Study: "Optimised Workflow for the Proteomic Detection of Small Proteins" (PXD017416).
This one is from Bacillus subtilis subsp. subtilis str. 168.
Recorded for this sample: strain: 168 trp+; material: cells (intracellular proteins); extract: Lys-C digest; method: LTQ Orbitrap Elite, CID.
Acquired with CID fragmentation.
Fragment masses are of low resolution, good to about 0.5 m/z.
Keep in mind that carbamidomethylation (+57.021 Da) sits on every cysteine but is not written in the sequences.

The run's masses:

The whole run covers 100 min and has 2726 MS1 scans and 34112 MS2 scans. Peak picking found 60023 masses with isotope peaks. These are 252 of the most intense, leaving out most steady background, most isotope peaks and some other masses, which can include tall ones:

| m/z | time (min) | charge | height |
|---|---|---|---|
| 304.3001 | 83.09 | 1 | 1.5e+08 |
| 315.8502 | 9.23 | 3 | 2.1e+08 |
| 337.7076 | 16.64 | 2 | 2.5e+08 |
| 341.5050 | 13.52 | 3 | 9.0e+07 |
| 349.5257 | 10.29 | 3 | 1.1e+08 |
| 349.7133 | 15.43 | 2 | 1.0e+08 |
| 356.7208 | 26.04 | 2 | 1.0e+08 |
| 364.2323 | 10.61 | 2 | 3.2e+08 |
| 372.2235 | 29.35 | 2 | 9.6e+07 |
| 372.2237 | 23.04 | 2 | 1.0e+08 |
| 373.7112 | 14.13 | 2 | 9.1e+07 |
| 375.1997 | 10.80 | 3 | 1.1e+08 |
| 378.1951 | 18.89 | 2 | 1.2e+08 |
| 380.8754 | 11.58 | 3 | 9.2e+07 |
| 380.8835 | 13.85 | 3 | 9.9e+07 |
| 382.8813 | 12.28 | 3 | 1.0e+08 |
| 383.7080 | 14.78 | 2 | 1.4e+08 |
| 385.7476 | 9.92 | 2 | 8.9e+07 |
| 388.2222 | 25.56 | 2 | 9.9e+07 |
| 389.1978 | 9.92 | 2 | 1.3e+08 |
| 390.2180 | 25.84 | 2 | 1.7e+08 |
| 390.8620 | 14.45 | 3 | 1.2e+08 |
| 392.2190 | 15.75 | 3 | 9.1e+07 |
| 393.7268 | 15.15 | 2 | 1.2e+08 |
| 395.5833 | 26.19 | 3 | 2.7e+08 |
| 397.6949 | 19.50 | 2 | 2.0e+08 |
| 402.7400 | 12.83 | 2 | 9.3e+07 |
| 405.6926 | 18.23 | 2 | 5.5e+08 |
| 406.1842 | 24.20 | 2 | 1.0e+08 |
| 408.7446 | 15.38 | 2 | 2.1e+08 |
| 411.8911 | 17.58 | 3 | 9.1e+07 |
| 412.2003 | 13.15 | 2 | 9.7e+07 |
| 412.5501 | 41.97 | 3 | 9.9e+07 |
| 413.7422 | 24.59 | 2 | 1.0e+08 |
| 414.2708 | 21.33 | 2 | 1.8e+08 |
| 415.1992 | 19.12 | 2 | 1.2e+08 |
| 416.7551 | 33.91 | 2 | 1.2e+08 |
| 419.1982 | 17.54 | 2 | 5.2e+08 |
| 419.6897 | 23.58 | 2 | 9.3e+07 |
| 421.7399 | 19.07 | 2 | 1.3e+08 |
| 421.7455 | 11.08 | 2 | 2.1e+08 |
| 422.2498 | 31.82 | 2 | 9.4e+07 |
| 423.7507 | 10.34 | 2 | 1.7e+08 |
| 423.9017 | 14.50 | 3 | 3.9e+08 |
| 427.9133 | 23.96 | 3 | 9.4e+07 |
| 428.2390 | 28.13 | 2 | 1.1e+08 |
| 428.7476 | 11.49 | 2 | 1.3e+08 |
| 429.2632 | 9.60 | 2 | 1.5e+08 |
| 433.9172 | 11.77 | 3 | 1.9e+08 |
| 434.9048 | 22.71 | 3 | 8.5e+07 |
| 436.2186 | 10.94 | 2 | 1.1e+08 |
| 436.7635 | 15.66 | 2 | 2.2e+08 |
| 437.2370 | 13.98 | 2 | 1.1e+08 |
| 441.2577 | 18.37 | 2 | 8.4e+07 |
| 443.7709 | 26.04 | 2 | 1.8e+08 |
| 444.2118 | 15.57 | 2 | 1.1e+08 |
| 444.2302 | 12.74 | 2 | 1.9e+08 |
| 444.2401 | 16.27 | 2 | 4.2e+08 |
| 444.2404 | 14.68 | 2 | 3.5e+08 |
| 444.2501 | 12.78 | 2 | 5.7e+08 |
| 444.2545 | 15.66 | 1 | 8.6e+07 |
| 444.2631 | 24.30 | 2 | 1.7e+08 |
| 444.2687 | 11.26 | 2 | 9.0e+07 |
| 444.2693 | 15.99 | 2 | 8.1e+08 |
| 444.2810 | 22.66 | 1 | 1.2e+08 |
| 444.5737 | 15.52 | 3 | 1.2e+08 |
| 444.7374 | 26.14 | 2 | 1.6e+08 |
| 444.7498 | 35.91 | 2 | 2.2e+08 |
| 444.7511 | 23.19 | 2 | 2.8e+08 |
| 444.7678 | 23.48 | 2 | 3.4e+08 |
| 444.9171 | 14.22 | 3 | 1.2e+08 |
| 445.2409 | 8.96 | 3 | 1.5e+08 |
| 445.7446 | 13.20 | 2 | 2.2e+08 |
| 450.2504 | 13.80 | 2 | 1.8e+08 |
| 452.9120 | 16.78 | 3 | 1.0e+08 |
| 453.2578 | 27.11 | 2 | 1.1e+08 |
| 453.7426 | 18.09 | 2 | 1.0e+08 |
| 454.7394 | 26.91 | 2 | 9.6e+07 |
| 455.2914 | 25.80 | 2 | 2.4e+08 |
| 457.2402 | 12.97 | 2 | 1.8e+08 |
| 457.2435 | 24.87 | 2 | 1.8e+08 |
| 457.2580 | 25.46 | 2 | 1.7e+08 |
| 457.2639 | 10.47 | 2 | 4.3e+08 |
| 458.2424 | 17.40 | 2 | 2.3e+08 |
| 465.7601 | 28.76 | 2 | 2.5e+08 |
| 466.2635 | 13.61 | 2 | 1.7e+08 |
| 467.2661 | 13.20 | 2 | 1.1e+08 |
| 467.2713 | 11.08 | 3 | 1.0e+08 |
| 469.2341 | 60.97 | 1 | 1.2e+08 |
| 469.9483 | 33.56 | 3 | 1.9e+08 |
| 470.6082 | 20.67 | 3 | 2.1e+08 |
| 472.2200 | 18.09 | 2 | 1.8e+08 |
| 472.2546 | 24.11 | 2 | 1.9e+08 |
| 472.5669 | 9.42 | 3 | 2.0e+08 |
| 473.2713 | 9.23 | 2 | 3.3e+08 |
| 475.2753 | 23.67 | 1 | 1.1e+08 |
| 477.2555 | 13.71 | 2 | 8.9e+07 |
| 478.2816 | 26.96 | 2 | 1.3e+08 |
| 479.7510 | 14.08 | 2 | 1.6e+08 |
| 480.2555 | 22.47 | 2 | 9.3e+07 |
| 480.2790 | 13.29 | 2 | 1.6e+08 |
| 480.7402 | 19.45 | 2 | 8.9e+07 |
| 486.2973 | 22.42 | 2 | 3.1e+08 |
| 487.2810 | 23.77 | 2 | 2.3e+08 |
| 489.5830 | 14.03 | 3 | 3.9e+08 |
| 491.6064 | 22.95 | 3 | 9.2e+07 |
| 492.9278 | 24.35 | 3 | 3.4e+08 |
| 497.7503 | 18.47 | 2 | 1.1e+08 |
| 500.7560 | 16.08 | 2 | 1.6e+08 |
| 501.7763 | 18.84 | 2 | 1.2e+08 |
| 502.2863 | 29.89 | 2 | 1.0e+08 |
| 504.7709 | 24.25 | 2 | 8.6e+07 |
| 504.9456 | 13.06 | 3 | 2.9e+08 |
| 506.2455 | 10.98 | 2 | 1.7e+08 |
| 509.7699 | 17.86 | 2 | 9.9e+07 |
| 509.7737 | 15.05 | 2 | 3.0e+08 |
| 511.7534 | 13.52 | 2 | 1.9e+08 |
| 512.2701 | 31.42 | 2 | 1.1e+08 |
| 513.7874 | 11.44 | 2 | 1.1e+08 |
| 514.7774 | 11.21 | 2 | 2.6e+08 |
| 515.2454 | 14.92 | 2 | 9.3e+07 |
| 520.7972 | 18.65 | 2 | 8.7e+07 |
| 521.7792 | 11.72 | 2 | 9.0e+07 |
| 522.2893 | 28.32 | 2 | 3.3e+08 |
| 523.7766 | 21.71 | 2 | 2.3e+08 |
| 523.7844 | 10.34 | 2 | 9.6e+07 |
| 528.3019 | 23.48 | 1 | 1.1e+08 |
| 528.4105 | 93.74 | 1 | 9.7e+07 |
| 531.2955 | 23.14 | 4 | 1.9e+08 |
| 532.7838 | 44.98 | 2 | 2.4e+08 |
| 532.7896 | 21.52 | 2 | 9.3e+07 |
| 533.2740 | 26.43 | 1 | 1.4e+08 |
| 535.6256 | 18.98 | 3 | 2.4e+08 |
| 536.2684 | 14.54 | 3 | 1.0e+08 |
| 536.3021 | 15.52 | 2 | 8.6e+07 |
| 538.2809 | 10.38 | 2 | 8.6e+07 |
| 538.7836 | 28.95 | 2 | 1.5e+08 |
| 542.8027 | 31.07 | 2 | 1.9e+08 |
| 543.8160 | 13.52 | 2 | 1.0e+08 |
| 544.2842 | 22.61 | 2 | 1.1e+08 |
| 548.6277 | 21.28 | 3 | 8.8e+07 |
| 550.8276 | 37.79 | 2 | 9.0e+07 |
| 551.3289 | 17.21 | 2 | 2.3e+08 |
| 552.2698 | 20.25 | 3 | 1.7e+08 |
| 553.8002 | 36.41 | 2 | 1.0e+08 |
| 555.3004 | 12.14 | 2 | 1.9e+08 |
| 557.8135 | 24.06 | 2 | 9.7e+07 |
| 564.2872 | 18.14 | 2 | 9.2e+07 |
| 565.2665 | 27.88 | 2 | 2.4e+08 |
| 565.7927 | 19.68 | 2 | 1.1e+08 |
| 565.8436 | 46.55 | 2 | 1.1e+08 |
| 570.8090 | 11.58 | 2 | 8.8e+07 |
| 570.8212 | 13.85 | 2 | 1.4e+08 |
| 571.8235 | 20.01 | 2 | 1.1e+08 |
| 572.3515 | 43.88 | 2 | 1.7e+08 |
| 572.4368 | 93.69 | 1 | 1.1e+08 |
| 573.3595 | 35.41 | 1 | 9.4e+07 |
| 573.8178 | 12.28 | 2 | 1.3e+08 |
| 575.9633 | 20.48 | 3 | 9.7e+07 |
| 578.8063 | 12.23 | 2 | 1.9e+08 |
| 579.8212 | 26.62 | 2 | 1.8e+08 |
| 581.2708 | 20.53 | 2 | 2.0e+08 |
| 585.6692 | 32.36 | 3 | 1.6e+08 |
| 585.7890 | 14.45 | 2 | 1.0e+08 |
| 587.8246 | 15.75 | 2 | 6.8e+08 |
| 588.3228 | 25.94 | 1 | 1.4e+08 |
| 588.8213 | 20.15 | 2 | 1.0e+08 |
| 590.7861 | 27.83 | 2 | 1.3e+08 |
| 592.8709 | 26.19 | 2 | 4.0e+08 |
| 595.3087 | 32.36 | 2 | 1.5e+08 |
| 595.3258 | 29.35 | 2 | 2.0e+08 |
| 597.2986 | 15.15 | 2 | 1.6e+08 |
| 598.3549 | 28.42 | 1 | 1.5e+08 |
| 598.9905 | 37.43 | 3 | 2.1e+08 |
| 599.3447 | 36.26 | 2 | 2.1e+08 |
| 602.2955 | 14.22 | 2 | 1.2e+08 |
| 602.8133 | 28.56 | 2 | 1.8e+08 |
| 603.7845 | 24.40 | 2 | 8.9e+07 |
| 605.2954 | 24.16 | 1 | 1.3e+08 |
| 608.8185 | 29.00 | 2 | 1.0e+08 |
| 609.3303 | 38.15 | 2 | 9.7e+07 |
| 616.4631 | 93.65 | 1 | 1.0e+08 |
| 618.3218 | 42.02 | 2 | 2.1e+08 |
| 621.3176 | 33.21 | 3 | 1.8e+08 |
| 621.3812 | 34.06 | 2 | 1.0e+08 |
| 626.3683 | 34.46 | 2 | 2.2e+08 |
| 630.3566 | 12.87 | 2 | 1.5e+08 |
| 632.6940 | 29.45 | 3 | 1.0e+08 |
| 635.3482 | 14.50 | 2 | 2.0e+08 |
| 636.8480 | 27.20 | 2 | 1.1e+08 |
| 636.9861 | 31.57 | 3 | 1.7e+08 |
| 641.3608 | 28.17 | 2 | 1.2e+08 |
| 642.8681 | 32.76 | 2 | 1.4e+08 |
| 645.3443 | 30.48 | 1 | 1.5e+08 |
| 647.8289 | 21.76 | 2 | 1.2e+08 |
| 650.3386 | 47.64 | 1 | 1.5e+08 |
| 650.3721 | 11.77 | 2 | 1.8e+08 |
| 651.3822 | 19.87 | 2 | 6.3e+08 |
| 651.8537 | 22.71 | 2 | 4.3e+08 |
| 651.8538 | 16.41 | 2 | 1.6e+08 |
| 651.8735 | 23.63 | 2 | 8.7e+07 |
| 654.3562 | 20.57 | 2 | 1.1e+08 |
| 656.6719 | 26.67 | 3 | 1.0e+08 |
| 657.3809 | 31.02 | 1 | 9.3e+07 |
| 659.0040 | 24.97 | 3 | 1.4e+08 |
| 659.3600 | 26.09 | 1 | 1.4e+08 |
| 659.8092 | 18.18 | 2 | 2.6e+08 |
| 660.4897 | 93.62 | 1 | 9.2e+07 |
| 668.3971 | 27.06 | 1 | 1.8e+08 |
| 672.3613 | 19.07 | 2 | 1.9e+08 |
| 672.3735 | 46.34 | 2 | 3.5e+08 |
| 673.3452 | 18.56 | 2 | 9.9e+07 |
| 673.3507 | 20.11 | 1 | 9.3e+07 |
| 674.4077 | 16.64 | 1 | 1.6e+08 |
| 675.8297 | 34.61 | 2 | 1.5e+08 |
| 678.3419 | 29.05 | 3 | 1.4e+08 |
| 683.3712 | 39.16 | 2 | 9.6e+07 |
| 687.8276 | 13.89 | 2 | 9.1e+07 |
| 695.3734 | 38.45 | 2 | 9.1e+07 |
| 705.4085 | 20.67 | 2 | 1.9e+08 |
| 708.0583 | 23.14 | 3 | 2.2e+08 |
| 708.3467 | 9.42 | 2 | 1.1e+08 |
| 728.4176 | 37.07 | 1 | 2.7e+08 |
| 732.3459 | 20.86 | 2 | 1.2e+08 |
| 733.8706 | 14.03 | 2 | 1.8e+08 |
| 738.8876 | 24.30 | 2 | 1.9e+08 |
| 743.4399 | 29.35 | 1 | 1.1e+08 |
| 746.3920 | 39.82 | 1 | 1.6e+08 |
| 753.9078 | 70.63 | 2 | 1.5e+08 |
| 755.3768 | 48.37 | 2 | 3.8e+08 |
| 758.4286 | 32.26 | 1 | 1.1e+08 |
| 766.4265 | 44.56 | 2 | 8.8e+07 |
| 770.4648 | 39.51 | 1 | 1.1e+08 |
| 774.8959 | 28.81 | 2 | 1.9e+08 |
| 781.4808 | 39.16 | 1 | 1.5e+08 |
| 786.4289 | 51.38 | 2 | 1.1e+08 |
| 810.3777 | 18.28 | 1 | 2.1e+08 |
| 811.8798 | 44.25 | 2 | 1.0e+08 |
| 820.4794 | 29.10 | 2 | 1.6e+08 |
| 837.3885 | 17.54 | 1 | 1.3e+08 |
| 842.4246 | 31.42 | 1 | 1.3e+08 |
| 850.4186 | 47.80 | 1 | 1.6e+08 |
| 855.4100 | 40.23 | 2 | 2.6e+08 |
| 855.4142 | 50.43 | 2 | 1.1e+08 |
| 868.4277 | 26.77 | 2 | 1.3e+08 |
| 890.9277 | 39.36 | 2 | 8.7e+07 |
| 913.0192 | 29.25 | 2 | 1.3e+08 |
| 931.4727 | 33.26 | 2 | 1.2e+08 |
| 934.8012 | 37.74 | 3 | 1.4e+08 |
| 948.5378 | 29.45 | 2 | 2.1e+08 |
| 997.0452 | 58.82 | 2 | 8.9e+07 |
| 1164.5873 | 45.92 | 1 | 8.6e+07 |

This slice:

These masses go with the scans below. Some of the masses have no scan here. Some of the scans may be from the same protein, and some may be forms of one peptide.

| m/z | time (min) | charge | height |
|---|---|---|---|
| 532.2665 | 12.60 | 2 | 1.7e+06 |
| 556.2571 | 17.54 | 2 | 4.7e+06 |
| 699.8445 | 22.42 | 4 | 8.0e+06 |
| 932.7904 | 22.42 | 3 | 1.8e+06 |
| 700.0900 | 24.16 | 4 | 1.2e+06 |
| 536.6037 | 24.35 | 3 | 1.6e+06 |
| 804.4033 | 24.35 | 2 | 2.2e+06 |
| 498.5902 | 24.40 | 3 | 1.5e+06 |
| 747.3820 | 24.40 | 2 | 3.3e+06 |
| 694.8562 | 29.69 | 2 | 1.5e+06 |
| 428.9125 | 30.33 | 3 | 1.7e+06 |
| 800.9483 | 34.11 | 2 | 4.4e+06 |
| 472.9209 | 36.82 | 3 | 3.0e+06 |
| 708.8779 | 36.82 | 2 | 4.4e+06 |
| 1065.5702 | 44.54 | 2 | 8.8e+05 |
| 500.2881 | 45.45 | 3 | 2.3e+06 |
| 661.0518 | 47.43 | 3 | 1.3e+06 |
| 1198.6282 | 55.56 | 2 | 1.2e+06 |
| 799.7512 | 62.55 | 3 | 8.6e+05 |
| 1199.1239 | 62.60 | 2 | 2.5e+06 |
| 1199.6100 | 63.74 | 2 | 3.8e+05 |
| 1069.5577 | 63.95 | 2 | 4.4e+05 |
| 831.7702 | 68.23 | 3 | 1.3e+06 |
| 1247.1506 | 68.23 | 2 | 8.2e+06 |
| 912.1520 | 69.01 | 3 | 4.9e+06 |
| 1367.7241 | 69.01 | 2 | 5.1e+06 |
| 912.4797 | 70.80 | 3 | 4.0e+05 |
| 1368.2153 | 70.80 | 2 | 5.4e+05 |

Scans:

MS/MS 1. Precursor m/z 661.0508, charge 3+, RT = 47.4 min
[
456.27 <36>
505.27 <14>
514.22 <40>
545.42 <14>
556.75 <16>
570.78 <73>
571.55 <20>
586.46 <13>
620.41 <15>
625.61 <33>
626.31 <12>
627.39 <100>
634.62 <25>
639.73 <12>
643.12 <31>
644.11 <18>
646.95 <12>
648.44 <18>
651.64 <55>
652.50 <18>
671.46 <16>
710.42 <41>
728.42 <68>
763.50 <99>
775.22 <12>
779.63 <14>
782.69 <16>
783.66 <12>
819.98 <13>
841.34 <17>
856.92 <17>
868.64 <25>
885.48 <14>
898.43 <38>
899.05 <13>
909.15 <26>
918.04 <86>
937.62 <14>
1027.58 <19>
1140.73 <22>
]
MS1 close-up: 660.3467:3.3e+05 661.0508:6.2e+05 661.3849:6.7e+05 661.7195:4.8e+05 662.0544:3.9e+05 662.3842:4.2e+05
Assigned peaks: nothing assigned
Interpretation: none found

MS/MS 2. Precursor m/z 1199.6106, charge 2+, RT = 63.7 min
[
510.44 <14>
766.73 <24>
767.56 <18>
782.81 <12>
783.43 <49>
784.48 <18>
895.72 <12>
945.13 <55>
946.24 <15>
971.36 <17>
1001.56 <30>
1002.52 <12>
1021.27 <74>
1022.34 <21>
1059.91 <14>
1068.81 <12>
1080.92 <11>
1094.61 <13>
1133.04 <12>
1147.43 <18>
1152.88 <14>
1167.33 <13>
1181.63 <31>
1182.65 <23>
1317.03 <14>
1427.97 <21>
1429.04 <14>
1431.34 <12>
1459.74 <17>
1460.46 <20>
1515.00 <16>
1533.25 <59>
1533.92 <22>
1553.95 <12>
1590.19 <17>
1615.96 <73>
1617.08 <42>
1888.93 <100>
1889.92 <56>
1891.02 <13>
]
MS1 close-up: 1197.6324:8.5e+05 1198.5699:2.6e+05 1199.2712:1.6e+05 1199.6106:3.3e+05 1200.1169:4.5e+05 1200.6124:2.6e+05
Assigned peaks: 783.43: y6; 971.36: y8; 1888.93: y16; 945.13: y16(2+); 1001.56: y17(2+); 510.44: b5; 1427.97: b13; 1515.00: b14; 1615.96: b15; 1059.91: b19(2+); 784.48: y6 13C; 1429.04: b13 13C; 1617.08: b15 13C; 1889.92: y16 13C
Interpretation: VLAIIPSN(+0.98)GERYLSTPLYQ(+0.98)FD, 80%

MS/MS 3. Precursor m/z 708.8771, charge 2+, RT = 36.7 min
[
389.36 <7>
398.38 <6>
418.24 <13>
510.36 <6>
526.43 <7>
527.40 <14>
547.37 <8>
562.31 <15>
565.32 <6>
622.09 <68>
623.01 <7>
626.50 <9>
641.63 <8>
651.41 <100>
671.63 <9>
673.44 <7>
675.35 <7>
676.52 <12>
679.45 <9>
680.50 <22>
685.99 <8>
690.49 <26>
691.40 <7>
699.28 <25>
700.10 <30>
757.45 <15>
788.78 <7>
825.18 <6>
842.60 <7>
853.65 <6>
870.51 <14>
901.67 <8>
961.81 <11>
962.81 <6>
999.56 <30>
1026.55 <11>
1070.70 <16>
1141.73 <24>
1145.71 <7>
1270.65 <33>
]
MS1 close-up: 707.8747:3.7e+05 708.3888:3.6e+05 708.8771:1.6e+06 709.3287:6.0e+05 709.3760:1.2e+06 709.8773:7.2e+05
Assigned peaks: 418.24: y4; 547.37: y5; 1145.71: y11; 651.41: y12(2+); 626.50: b6; 757.45: b7; 870.51: b8; 999.56: b9; 1070.70: b10; 1141.73: b11; 1270.65: b12; 853.65: b8-NH3; 527.40: a5; 842.60: a8; 700.10: precursor-H2O(2+)
Interpretation: DRIGLAMIEAAEK, 99%

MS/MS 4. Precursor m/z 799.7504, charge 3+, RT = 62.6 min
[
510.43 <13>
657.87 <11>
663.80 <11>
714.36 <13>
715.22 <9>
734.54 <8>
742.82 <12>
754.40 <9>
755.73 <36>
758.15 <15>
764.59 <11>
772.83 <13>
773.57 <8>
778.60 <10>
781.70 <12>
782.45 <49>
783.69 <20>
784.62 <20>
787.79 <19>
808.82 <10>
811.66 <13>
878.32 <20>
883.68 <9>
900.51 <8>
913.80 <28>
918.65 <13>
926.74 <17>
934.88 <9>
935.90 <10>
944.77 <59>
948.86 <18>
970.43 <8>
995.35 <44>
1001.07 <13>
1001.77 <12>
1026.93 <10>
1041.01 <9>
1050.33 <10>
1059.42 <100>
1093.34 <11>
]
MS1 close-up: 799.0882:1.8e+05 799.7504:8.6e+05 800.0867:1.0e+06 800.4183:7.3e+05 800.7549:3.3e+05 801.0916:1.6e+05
Assigned peaks: 782.45: y6; 970.43: y8; 944.77: y16(2+); 1001.07: y17(2+); 1093.34: y19(2+); 510.43: b5; 657.87: b12(2+); 714.36: b13(2+); 758.15: b14(2+); 808.82: b15(2+); 913.80: b17(2+); 995.35: b18(2+); 1059.42: b19(2+)
Interpretation: VLAIIPSN(+0.98)GERYLSTPLYQFD, 90%

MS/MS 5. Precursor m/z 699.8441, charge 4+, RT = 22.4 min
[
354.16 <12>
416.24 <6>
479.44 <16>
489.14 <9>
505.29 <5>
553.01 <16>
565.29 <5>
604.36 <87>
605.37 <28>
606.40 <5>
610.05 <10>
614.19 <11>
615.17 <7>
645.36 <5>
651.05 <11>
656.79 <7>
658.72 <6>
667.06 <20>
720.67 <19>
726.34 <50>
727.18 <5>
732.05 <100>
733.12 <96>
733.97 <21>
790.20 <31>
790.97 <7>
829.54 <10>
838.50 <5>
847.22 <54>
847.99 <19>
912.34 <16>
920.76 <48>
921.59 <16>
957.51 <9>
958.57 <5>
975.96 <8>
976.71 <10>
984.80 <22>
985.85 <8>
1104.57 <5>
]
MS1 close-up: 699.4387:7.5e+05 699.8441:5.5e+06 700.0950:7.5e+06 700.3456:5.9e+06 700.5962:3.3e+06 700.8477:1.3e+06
Assigned peaks: 489.14: y13(3+); 790.20: y14(2+); 847.22: y15(2+); 565.29: y15(3+); 920.76: y16(2+); 614.19: y16(3+); 984.80: y17(2+); 656.79: y17(3+); 732.05: y19(3+); 505.29: b4; 604.36: b5; 829.54: b7; 957.51: b8; 479.44: b8(2+); 1104.57: b9; 553.01: b9(2+); 610.05: b10(2+); 667.06: b11(2+); 976.71: b17-H2O(2+); 605.37: b5 13C; 958.57: b8 13C
Interpretation: HGYFVPQQFNNPSNPEIHRQTTGK, 90%

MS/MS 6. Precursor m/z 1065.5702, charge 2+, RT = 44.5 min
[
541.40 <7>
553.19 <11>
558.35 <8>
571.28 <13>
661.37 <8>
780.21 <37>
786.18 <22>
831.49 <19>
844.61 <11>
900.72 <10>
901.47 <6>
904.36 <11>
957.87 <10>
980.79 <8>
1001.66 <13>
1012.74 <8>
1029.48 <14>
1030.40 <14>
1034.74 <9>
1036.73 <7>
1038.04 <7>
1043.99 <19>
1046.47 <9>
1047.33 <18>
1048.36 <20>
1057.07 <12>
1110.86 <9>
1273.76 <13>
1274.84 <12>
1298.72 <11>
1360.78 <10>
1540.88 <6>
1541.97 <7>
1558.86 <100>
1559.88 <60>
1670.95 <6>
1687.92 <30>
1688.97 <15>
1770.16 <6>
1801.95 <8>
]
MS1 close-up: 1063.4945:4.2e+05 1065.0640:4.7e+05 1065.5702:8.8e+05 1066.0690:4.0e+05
Assigned peaks: 661.37: y7; 831.49: y9; 1001.66: y11; 1273.76: y14; 1360.78: y15; 1558.86: y17; 780.21: y17(2+); 1687.92: y18; 844.61: y18(2+); 957.87: y20(2+); 1541.97: y17-NH3; 1670.95: y18-NH3; 1274.84: y14 13C; 1559.88: y17 13C; 1688.97: y18 13C
Interpretation: DTIIEPTSGNTGIGLAMVAAAK, 90%

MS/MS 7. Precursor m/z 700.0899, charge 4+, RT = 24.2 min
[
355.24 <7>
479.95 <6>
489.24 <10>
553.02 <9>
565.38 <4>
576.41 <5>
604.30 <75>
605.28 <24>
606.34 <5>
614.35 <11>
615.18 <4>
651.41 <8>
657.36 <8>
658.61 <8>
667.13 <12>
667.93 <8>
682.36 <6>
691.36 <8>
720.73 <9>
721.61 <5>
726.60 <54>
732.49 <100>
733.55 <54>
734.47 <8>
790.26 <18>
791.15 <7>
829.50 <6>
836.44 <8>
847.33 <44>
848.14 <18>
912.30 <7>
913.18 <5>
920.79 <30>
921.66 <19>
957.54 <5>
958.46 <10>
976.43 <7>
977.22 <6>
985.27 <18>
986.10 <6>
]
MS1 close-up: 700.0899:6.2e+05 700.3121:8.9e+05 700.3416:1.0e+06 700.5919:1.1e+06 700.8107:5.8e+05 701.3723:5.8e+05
Assigned peaks: 691.36: y6; 790.26: y14(2+); 847.33: y15(2+); 920.79: y16(2+); 614.35: y16(3+); 657.36: y17(3+); 732.49: y19(3+); 604.30: b5; 829.50: b7; 957.54: b8; 553.02: b9(2+); 667.13: b11(2+); 985.27: y17(2+) or b17(2+); 605.28: b5 13C
Interpretation: HGYFVPQQFNNPSNPEIHRQ(+0.98)TTGK, 35%; alternatively HGYFVPQQFNN(+0.98)PSNPEIHRQTTGK, 15%; alternatively HGYFVPQQFNNPSN(+0.98)PEIHRQTTGK, 15%; alternatively HGYFVPQQFN(+0.98)NPSNPEIHRQTTGK, 10%
The site of the modification is ambiguous.

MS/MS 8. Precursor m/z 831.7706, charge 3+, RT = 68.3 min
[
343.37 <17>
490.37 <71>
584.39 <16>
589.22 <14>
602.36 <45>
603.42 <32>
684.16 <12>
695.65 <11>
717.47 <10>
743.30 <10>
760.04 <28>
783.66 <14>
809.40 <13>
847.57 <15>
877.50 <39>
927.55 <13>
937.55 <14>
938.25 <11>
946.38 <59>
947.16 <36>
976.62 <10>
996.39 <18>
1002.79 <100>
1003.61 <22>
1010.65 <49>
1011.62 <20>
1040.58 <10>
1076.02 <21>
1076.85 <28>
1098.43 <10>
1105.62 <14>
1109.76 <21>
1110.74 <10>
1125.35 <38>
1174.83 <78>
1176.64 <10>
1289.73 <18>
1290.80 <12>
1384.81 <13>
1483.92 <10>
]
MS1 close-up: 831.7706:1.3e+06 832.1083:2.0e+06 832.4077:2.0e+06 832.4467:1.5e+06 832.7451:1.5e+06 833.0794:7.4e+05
Assigned peaks: 343.37: y3; 490.37: y4; 847.57: y7; 1010.65: y8; 1109.76: y9; 996.39: y17(2+); 1098.43: y19(2+); 602.36: b7; 927.55: b10; 1040.58: b11; 1384.81: b14; 1483.92: b15; 1002.79: b19(2+); 1076.02: b20(2+); 584.39: b7-H2O; 684.16: b14-H2O(2+); 946.38: b18(2+) or y16(2+); 1011.62: y8 13C; 1110.74: y9 13C
Interpretation: GIGAGFVPDILNTEVYDEIFPVK, 99%

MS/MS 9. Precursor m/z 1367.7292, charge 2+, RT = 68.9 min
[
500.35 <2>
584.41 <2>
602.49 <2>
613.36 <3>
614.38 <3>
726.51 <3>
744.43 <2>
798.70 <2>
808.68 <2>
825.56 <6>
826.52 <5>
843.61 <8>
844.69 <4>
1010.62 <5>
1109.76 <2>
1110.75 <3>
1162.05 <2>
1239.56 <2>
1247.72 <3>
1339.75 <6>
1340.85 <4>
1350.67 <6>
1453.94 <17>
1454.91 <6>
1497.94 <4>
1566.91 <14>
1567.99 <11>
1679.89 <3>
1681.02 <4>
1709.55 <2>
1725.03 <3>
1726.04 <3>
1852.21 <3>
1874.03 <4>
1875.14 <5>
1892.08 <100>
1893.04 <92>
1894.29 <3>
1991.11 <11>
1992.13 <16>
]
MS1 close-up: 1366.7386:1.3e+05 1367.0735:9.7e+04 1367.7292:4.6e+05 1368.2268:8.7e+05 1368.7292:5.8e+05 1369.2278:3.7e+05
Against scan 8, the neutral mass is about 241.15 Da heavier. Recurring here: that scan's y8 and y9. Shifted by that mass: scan 8's b7 to 843.61 (b9 here), b15 to 1725.03 (b17 here).
Assigned peaks: 1010.62: y8; 1109.76: y9; 1339.75: y11; 1453.94: y12; 1566.91: y13; 1679.89: y14; 1892.08: y16; 1991.11: y17; 744.43: b8; 843.61: b9; 1725.03: b17; 1874.03: y16-H2O; 1875.14: y16-NH3; 726.51: b8-H2O; 825.56: b9-H2O; 844.69: b9 13C; 1340.85: y11 13C; 1454.91: y12 13C; 1567.99: y13 13C; 1681.02: y14 13C; 1726.04: b17 13C; 1893.04: y16 13C; 1992.13: y17 13C
Interpretation: IQGIGAGFVPDILNTEVYDEIFPVK, 90%

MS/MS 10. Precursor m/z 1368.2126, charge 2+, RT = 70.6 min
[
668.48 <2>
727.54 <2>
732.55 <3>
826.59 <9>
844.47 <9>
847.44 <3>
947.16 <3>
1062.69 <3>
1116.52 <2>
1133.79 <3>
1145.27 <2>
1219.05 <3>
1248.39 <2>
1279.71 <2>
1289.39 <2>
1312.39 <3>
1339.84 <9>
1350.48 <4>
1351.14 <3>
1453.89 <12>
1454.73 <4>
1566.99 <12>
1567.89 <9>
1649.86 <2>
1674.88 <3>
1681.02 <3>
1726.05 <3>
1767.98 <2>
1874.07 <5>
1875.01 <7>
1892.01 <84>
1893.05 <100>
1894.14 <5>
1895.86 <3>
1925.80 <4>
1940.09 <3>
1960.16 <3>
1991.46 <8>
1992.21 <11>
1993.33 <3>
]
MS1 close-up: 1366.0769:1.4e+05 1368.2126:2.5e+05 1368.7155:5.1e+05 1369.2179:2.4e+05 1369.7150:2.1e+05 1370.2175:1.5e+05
Compared with scan 9, this peptide measures about 0.97 Da heavier. The peaks in common include scan 9's y11, y12, y13 and y16.
Assigned peaks: 732.55: y6; 1339.84: y11; 1453.89: y12; 1566.99: y13; 1892.01: y16; 1133.79: y20(2+); 1219.05: y22(2+); 844.47: b9; 1726.05: b17; 1874.07: y16-H2O; 1875.01: y16-NH3; 826.59: b9-H2O; 1454.73: y12 13C; 1567.89: y13 13C; 1893.05: y16 13C
Interpretation: IQ(+0.98)GIGAGFVPDILNTEVYDEIFPVK, 50%; alternatively IQGIGAGFVPDILN(+0.98)TEVYDEIFPVK, 20%
The site of the modification is ambiguous.

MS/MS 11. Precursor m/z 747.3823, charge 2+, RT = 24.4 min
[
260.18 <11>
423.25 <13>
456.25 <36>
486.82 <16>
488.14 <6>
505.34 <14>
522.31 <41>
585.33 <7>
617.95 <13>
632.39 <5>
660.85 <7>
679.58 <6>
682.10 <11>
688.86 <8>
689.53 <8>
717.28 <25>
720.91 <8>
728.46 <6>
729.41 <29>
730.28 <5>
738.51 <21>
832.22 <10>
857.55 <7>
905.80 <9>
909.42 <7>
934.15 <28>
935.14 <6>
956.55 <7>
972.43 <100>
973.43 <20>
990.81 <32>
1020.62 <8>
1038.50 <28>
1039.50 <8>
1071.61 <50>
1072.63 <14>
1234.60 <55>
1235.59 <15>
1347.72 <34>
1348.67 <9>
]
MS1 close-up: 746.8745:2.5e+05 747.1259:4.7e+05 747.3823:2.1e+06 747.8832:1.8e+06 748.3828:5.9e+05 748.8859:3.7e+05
Assigned peaks: 260.18: y2; 423.25: y3; 522.31: y4; 909.42: y8; 1038.50: y9; 456.25: b4; 585.33: b5; 857.55: b8; 972.43: b9; 486.82: b9(2+); 1071.61: b10; 1234.60: b11; 617.95: b11(2+); 1347.72: b12; 505.34: y4-NH3; 738.51: precursor-H2O(2+); 973.43: b9 13C; 1039.50: y9 13C; 1072.63: b10 13C; 1235.59: b11 13C; 1348.67: b12 13C
Interpretation: RLADENSADVYLK, 99%

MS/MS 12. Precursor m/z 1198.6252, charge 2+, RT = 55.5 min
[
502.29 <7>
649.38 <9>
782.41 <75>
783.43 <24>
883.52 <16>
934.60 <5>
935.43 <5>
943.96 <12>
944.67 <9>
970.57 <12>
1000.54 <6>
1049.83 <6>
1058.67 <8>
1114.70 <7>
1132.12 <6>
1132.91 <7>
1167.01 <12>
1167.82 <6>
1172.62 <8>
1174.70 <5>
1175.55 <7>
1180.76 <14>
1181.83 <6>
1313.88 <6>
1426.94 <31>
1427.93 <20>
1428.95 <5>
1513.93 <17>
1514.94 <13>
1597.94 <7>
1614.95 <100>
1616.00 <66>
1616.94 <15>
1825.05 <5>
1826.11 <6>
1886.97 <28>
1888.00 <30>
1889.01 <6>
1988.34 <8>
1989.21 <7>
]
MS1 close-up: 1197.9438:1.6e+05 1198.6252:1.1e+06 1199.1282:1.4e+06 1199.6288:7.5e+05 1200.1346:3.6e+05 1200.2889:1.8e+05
Assigned peaks: 782.41: y6; 883.52: y7; 970.57: y8; 1886.97: y16; 943.96: y16(2+); 1000.54: y17(2+); 1313.88: b12; 1426.94: b13; 1513.93: b14; 1614.95: b15; 1825.05: b17; 1988.34: b18; 1058.67: b19(2+); 1132.12: b20(2+); 1597.94: b15-NH3; 783.43: y6 13C; 1427.93: b13 13C; 1514.94: b14 13C; 1616.00: b15 13C; 1826.11: b17 13C; 1888.00: y16 13C; 1989.21: b18 13C
Interpretation: VLAIIPSNGERYLSTPLYQFD, 99%

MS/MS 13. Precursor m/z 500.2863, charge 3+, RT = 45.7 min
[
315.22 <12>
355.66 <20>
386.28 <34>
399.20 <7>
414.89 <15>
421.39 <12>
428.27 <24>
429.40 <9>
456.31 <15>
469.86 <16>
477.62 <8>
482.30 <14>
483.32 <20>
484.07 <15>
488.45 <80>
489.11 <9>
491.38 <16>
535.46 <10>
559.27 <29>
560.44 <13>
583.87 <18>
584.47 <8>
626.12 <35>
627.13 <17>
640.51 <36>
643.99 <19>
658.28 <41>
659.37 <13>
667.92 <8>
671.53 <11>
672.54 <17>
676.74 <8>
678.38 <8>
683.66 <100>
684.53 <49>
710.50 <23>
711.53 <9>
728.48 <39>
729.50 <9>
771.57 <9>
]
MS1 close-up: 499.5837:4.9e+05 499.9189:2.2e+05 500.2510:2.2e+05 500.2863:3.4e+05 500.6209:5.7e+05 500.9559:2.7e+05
Assigned peaks: 456.31: y4; 671.53: y6; 728.48: y7; 421.39: y8(2+); 315.22: b3; 658.28: b6; 771.57: b7; 386.28: b7(2+); 414.89: b8(2+); 676.74: b13(2+); 399.20: b4-NH3; 667.92: b13-H2O(2+); 659.37: b6 13C; 729.50: y7 13C
Interpretation: NSITELIGNTPIVK, 90%

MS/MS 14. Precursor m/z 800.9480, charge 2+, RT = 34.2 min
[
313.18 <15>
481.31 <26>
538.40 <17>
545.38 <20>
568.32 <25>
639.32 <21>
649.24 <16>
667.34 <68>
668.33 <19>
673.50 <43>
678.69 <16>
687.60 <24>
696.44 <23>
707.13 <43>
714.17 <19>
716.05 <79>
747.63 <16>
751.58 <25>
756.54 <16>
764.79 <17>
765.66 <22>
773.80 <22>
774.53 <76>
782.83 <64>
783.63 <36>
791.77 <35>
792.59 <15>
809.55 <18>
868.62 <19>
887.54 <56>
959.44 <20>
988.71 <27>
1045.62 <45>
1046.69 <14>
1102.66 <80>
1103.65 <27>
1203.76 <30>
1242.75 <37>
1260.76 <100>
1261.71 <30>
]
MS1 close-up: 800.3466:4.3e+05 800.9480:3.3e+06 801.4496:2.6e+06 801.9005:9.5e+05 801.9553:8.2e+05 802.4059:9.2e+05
Assigned peaks: 545.38: y5; 673.50: y7; 774.53: y8; 887.54: y9; 988.71: y10; 1045.62: y11; 1102.66: y12; 1203.76: y13; 1260.76: y14; 687.60: y15(2+); 716.05: y16(2+); 751.58: y17(2+); 1242.75: b15; 756.54: y8-H2O; 678.69: y15-H2O(2+); 481.31: b6-H2O; 538.40: b7-H2O; 696.44: b9-H2O; 809.55: b10-H2O; 791.77: precursor-H2O(2+); 1046.69: y11 13C; 1103.65: y12 13C; 1261.71: y14 13C
Interpretation: VAGIGTGGTITGAGEVLK, 99%

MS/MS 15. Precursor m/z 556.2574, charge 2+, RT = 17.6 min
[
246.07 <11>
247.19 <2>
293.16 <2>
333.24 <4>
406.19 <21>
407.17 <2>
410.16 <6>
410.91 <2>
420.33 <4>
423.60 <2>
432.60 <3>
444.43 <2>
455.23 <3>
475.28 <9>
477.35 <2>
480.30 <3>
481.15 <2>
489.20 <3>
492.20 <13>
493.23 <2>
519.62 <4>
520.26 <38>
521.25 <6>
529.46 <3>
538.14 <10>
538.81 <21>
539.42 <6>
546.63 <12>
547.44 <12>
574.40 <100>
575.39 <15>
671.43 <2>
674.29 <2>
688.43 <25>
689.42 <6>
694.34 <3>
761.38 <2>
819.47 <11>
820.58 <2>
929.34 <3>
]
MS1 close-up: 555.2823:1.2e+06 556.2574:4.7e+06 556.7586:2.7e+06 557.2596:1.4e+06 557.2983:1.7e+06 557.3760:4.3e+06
Assigned peaks: 246.07: y2; 333.24: y3; 420.33: y4; 477.35: y5; 574.40: y6; 688.43: y7; 819.47: y8; 492.20: y9(2+); 293.16: b2; 538.14: b4; 671.43: y7-NH3; 406.19: b3-H2O; 520.26: b4-H2O; 674.29: b6-H2O; 761.38: b7-H2O; 575.39: y6 13C; 689.42: y7 13C; 820.58: y8 13C
Interpretation: EYMNPGSSVK, 99%

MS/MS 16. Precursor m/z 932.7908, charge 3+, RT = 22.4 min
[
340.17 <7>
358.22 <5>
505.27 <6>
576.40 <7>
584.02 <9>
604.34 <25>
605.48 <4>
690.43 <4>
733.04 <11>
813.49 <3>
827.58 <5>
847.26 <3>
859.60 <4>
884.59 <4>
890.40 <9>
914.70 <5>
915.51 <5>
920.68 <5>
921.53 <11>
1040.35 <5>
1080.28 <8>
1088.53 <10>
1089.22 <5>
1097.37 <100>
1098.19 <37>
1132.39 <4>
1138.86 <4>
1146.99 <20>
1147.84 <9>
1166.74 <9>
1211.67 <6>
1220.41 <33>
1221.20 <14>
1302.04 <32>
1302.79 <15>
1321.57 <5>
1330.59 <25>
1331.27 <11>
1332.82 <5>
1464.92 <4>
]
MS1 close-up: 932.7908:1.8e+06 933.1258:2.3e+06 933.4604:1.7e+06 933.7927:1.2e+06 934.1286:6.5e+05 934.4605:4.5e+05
The same neutral mass as scan 5, in a different charge state and at about the same time. Recurring here: scan 5's b4, b5 and y15(2+).
Assigned peaks: 690.43: y6; 827.58: y7; 1166.74: y10; 584.02: y10(2+); 1464.92: y13; 733.04: y13(2+); 847.26: y15(2+); 1097.37: y19(2+); 1146.99: y20(2+); 1220.41: y21(2+); 1302.04: y22(2+); 1330.59: y23(2+); 358.22: b3; 505.27: b4; 604.34: b5; 1332.82: b11; 1132.39: b19(2+); 340.17: b3-H2O; 576.40: a5; 1088.53: y19-H2O(2+) or y19-NH3(2+); 605.48: b5 13C
Interpretation: HGYFVPQQFNNPSNPEIHRQTTGK, 99%

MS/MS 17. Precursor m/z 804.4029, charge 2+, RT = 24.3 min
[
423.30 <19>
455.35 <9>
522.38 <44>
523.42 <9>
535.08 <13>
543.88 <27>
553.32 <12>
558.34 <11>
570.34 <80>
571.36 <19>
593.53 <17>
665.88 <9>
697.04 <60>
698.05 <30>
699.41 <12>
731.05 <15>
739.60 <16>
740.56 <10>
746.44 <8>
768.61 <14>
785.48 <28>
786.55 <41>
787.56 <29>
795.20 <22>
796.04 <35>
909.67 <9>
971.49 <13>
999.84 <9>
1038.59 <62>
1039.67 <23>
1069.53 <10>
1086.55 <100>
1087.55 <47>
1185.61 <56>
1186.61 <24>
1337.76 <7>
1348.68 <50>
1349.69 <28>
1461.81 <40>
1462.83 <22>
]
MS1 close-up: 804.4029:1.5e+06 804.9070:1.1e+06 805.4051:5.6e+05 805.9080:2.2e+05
Against scan 11, the neutral mass is about 114.04 Da heavier. The peaks in common include that scan's y3, y4, y8 and y9. Shifted by that mass, divided by the ion's charge: that scan's b4 to 570.34 (b5 here), b5 to 699.41 (b6 here), b8 to 971.49 (b9 here), b9 to 1086.55 (b10 here), b9(2+) to 543.88 (b10(2+) here).
Assigned peaks: 423.30: y3; 522.38: y4; 909.67: y8; 1038.59: y9; 1337.76: y12; 455.35: b4; 570.34: b5; 699.41: b6; 971.49: b9; 1086.55: b10; 543.88: b10(2+); 1185.61: b11; 593.53: b11(2+); 1348.68: b12; 1461.81: b13; 553.32: b5-NH3; 1069.53: b10-NH3; 785.48: a7; 523.42: y4 13C; 571.36: b5 13C; 1039.67: y9 13C; 1087.55: b10 13C; 1186.61: b11 13C; 1349.69: b12 13C; 1462.83: b13 13C
Interpretation: NRLADENSADVYLK, 99%

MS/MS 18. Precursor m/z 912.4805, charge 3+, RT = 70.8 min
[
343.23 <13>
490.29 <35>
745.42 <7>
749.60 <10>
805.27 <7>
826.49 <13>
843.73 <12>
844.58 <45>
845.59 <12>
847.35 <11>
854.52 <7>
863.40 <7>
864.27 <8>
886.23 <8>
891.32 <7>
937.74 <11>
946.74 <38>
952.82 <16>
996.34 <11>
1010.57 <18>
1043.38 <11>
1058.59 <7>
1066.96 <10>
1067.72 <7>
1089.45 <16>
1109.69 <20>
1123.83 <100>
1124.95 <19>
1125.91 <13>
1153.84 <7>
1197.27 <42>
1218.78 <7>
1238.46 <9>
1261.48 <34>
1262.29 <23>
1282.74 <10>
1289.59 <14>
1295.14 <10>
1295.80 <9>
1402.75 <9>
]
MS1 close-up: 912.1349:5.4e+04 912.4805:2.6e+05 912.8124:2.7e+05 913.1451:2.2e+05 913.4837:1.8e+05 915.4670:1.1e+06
Against scan 8, this peptide measures about 242.13 Da heavier. Recurring here: that scan's y3, y4, y7, y8, y9 and y17(2+). Moved by the same mass, divided by the ion's charge: scan 8's b7 to 844.58 (b9 here), b11 to 1282.74 (b13 here), b19(2+) to 1123.83 (b21(2+) here), b20(2+) to 1197.27 (b22(2+) here).
Assigned peaks: 343.23: y3; 490.29: y4; 847.35: y7; 1010.57: y8; 1109.69: y9; 946.74: y16(2+); 996.34: y17(2+); 1218.78: y22(2+); 745.42: b8; 844.58: b9; 1282.74: b13; 749.60: b15(2+); 863.40: b17(2+); 1066.96: b20(2+); 1123.83: b21(2+); 1197.27: b22(2+); 1295.14: b24(2+); 937.74: y16-H2O(2+); 826.49: b9-H2O; 854.52: b17-H2O(2+); 1238.46: y10 or y23-H2O(2+); 845.59: b9 13C
Interpretation: IQ(+0.98)GIGAGFVPDILNTEVYDEIFPVK, 80%

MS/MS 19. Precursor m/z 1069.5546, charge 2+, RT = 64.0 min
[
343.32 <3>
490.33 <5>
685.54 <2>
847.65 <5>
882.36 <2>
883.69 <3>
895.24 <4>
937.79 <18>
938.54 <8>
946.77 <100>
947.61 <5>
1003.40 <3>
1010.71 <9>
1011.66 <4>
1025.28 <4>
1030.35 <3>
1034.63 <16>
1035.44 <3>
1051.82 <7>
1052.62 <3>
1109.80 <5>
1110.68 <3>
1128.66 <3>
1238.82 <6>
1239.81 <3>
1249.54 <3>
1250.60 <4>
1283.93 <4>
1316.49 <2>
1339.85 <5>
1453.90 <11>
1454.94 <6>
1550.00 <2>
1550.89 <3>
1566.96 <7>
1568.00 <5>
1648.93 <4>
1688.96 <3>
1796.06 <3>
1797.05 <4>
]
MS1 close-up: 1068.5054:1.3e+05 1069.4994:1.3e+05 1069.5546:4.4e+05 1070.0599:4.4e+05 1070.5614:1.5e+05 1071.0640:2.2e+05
Against scan 8, this peptide measures about 355.20 Da lighter. Recurring here: that scan's y3, y4, y7, y8 and y9. Shifted by that mass: scan 8's b11 to 685.54 (b6 here), b15 to 1128.66 (b10 here).
Assigned peaks: 343.32: y3; 490.33: y4; 847.65: y7; 1010.71: y8; 1109.80: y9; 1238.82: y10; 1339.85: y11; 1453.90: y12; 1566.96: y13; 946.77: y16(2+); 685.54: b6; 1128.66: b10; 1648.93: b14; 1796.06: b15; 1550.00: y13-NH3; 937.79: y16-H2O(2+); 883.69: b8-NH3; 1239.81: y10 13C; 1454.94: y12 13C; 1550.89: y13-NH3 13C; 1568.00: y13 13C; 1797.05: b15 13C
Interpretation: FVPDILNTEVYDEIFPVK, 99%

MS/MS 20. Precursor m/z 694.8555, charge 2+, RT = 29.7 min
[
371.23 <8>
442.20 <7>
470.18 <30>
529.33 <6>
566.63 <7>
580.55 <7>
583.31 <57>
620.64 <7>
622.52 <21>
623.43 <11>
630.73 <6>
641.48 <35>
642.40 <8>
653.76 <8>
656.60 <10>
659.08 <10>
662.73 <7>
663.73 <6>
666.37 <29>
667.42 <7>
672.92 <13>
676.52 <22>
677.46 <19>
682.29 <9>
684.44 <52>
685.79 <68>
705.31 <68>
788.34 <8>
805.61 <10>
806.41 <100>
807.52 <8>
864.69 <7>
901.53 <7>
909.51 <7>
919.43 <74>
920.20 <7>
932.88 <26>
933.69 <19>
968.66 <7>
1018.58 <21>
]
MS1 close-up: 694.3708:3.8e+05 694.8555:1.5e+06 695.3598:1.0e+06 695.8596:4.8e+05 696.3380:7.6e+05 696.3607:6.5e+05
Assigned peaks: 705.31: y7; 806.41: y8; 919.43: y9; 1018.58: y10; 371.23: b4; 470.18: b5; 583.31: b6; 684.44: b7; 909.51: b10; 788.34: y8-H2O; 901.53: y9-H2O; 442.20: a5; 666.37: b7-H2O or y13(2+); 685.79: precursor-H2O(2+); 807.52: y8 13C
Interpretation: GAELVLTPGAEGM(+15.99)K, 98%

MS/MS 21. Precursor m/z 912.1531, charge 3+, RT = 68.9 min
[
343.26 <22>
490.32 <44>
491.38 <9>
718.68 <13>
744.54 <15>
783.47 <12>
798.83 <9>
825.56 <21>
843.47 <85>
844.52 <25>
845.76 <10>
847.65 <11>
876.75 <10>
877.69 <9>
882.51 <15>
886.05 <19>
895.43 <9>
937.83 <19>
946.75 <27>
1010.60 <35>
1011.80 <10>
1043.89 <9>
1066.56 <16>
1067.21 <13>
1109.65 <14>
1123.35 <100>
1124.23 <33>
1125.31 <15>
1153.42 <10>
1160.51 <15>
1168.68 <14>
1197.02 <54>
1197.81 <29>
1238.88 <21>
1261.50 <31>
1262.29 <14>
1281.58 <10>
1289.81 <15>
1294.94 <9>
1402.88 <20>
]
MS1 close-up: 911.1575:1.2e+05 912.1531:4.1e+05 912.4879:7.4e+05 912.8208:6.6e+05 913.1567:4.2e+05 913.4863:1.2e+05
Same neutral mass as scan 9, at another charge and at about the same time. Shared peaks include scan 9's b8, b9, y8 and y9.
Assigned peaks: 343.26: y3; 490.32: y4; 847.65: y7; 1010.60: y8; 1109.65: y9; 946.75: y16(2+); 744.54: b8; 843.47: b9; 1168.68: b12; 1066.56: b20(2+); 1123.35: b21(2+); 1197.02: b22(2+); 1294.94: b24(2+); 825.56: b9-H2O; 491.38: y4 13C; 844.52: b9 13C
Interpretation: IQGIGAGFVPDILNTEVYDEIFPVK, 90%

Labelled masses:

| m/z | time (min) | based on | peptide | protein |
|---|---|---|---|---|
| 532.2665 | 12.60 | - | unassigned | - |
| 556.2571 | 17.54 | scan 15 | EYMNPGSSVK | cysK |
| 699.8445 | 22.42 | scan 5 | HGYFVPQQFNNPSNPEIHRQTTGK | cysK |
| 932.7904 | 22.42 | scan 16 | HGYFVPQQFNNPSNPEIHRQTTGK | cysK |
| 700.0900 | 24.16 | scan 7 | HGYFVPQQFNNPSNPEIHRQ(+0.98)TTGK (only a guess) | cysK, if the peptide is right |
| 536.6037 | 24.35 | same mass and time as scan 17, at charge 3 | NRLADENSADVYLK | cysK |
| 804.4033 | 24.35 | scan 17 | NRLADENSADVYLK | cysK |
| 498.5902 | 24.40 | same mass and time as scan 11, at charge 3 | RLADENSADVYLK | cysK |
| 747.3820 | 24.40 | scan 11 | RLADENSADVYLK | cysK |
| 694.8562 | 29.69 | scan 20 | GAELVLTPGAEGM(+15.99)K | cysK |
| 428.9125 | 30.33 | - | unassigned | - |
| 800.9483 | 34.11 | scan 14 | VAGIGTGGTITGAGEVLK | cysK |
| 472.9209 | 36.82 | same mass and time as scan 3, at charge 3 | DRIGLAMIEAAEK | cysK |
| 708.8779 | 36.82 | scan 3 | DRIGLAMIEAAEK | cysK |
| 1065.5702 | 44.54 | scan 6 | DTIIEPTSGNTGIGLAMVAAAK | cysK (or a close relative) |
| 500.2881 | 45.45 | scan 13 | NSITELIGNTPIVK | cysK |
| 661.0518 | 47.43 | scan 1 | unassigned | - |
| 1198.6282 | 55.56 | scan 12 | VLAIIPSNGERYLSTPLYQFD | cysK |
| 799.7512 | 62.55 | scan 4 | VLAIIPSN(+0.98)GERYLSTPLYQFD | cysK |
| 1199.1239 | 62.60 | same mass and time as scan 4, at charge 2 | VLAIIPSN(+0.98)GERYLSTPLYQFD | cysK |
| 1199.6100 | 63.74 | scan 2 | VLAIIPSN(+0.98)GERYLSTPLYQ(+0.98)FD (uncertain) | cysK, if the peptide is right |
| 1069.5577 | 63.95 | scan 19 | FVPDILNTEVYDEIFPVK | cysK |
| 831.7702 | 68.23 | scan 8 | GIGAGFVPDILNTEVYDEIFPVK | cysK |
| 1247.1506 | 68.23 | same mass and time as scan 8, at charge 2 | GIGAGFVPDILNTEVYDEIFPVK | cysK |
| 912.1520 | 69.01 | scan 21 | IQGIGAGFVPDILNTEVYDEIFPVK | cysK |
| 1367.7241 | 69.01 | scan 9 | IQGIGAGFVPDILNTEVYDEIFPVK | cysK |
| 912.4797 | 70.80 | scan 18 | IQ(+0.98)GIGAGFVPDILNTEVYDEIFPVK (uncertain) | cysK, if the peptide is right |
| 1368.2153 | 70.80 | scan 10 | IQ(+0.98)GIGAGFVPDILNTEVYDEIFPVK (uncertain) | cysK, if the peptide is right |

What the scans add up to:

- Scans 3, 4, 5, 6, 8, 9, 11, 12, 13, 14, 15, 16, 17, 19, 20 and 21: 13 peptides of Cysteine synthase (cysK, P37887). These scans cover residues 6-19, 21-34, 36-58, 66-87, 111-124, 137-160, 175-192, 221-245 and 288-308 of its 308 residues. 1 of the peptides could also come from a close relative. Scans 2, 7, 10 and 18 may belong here too.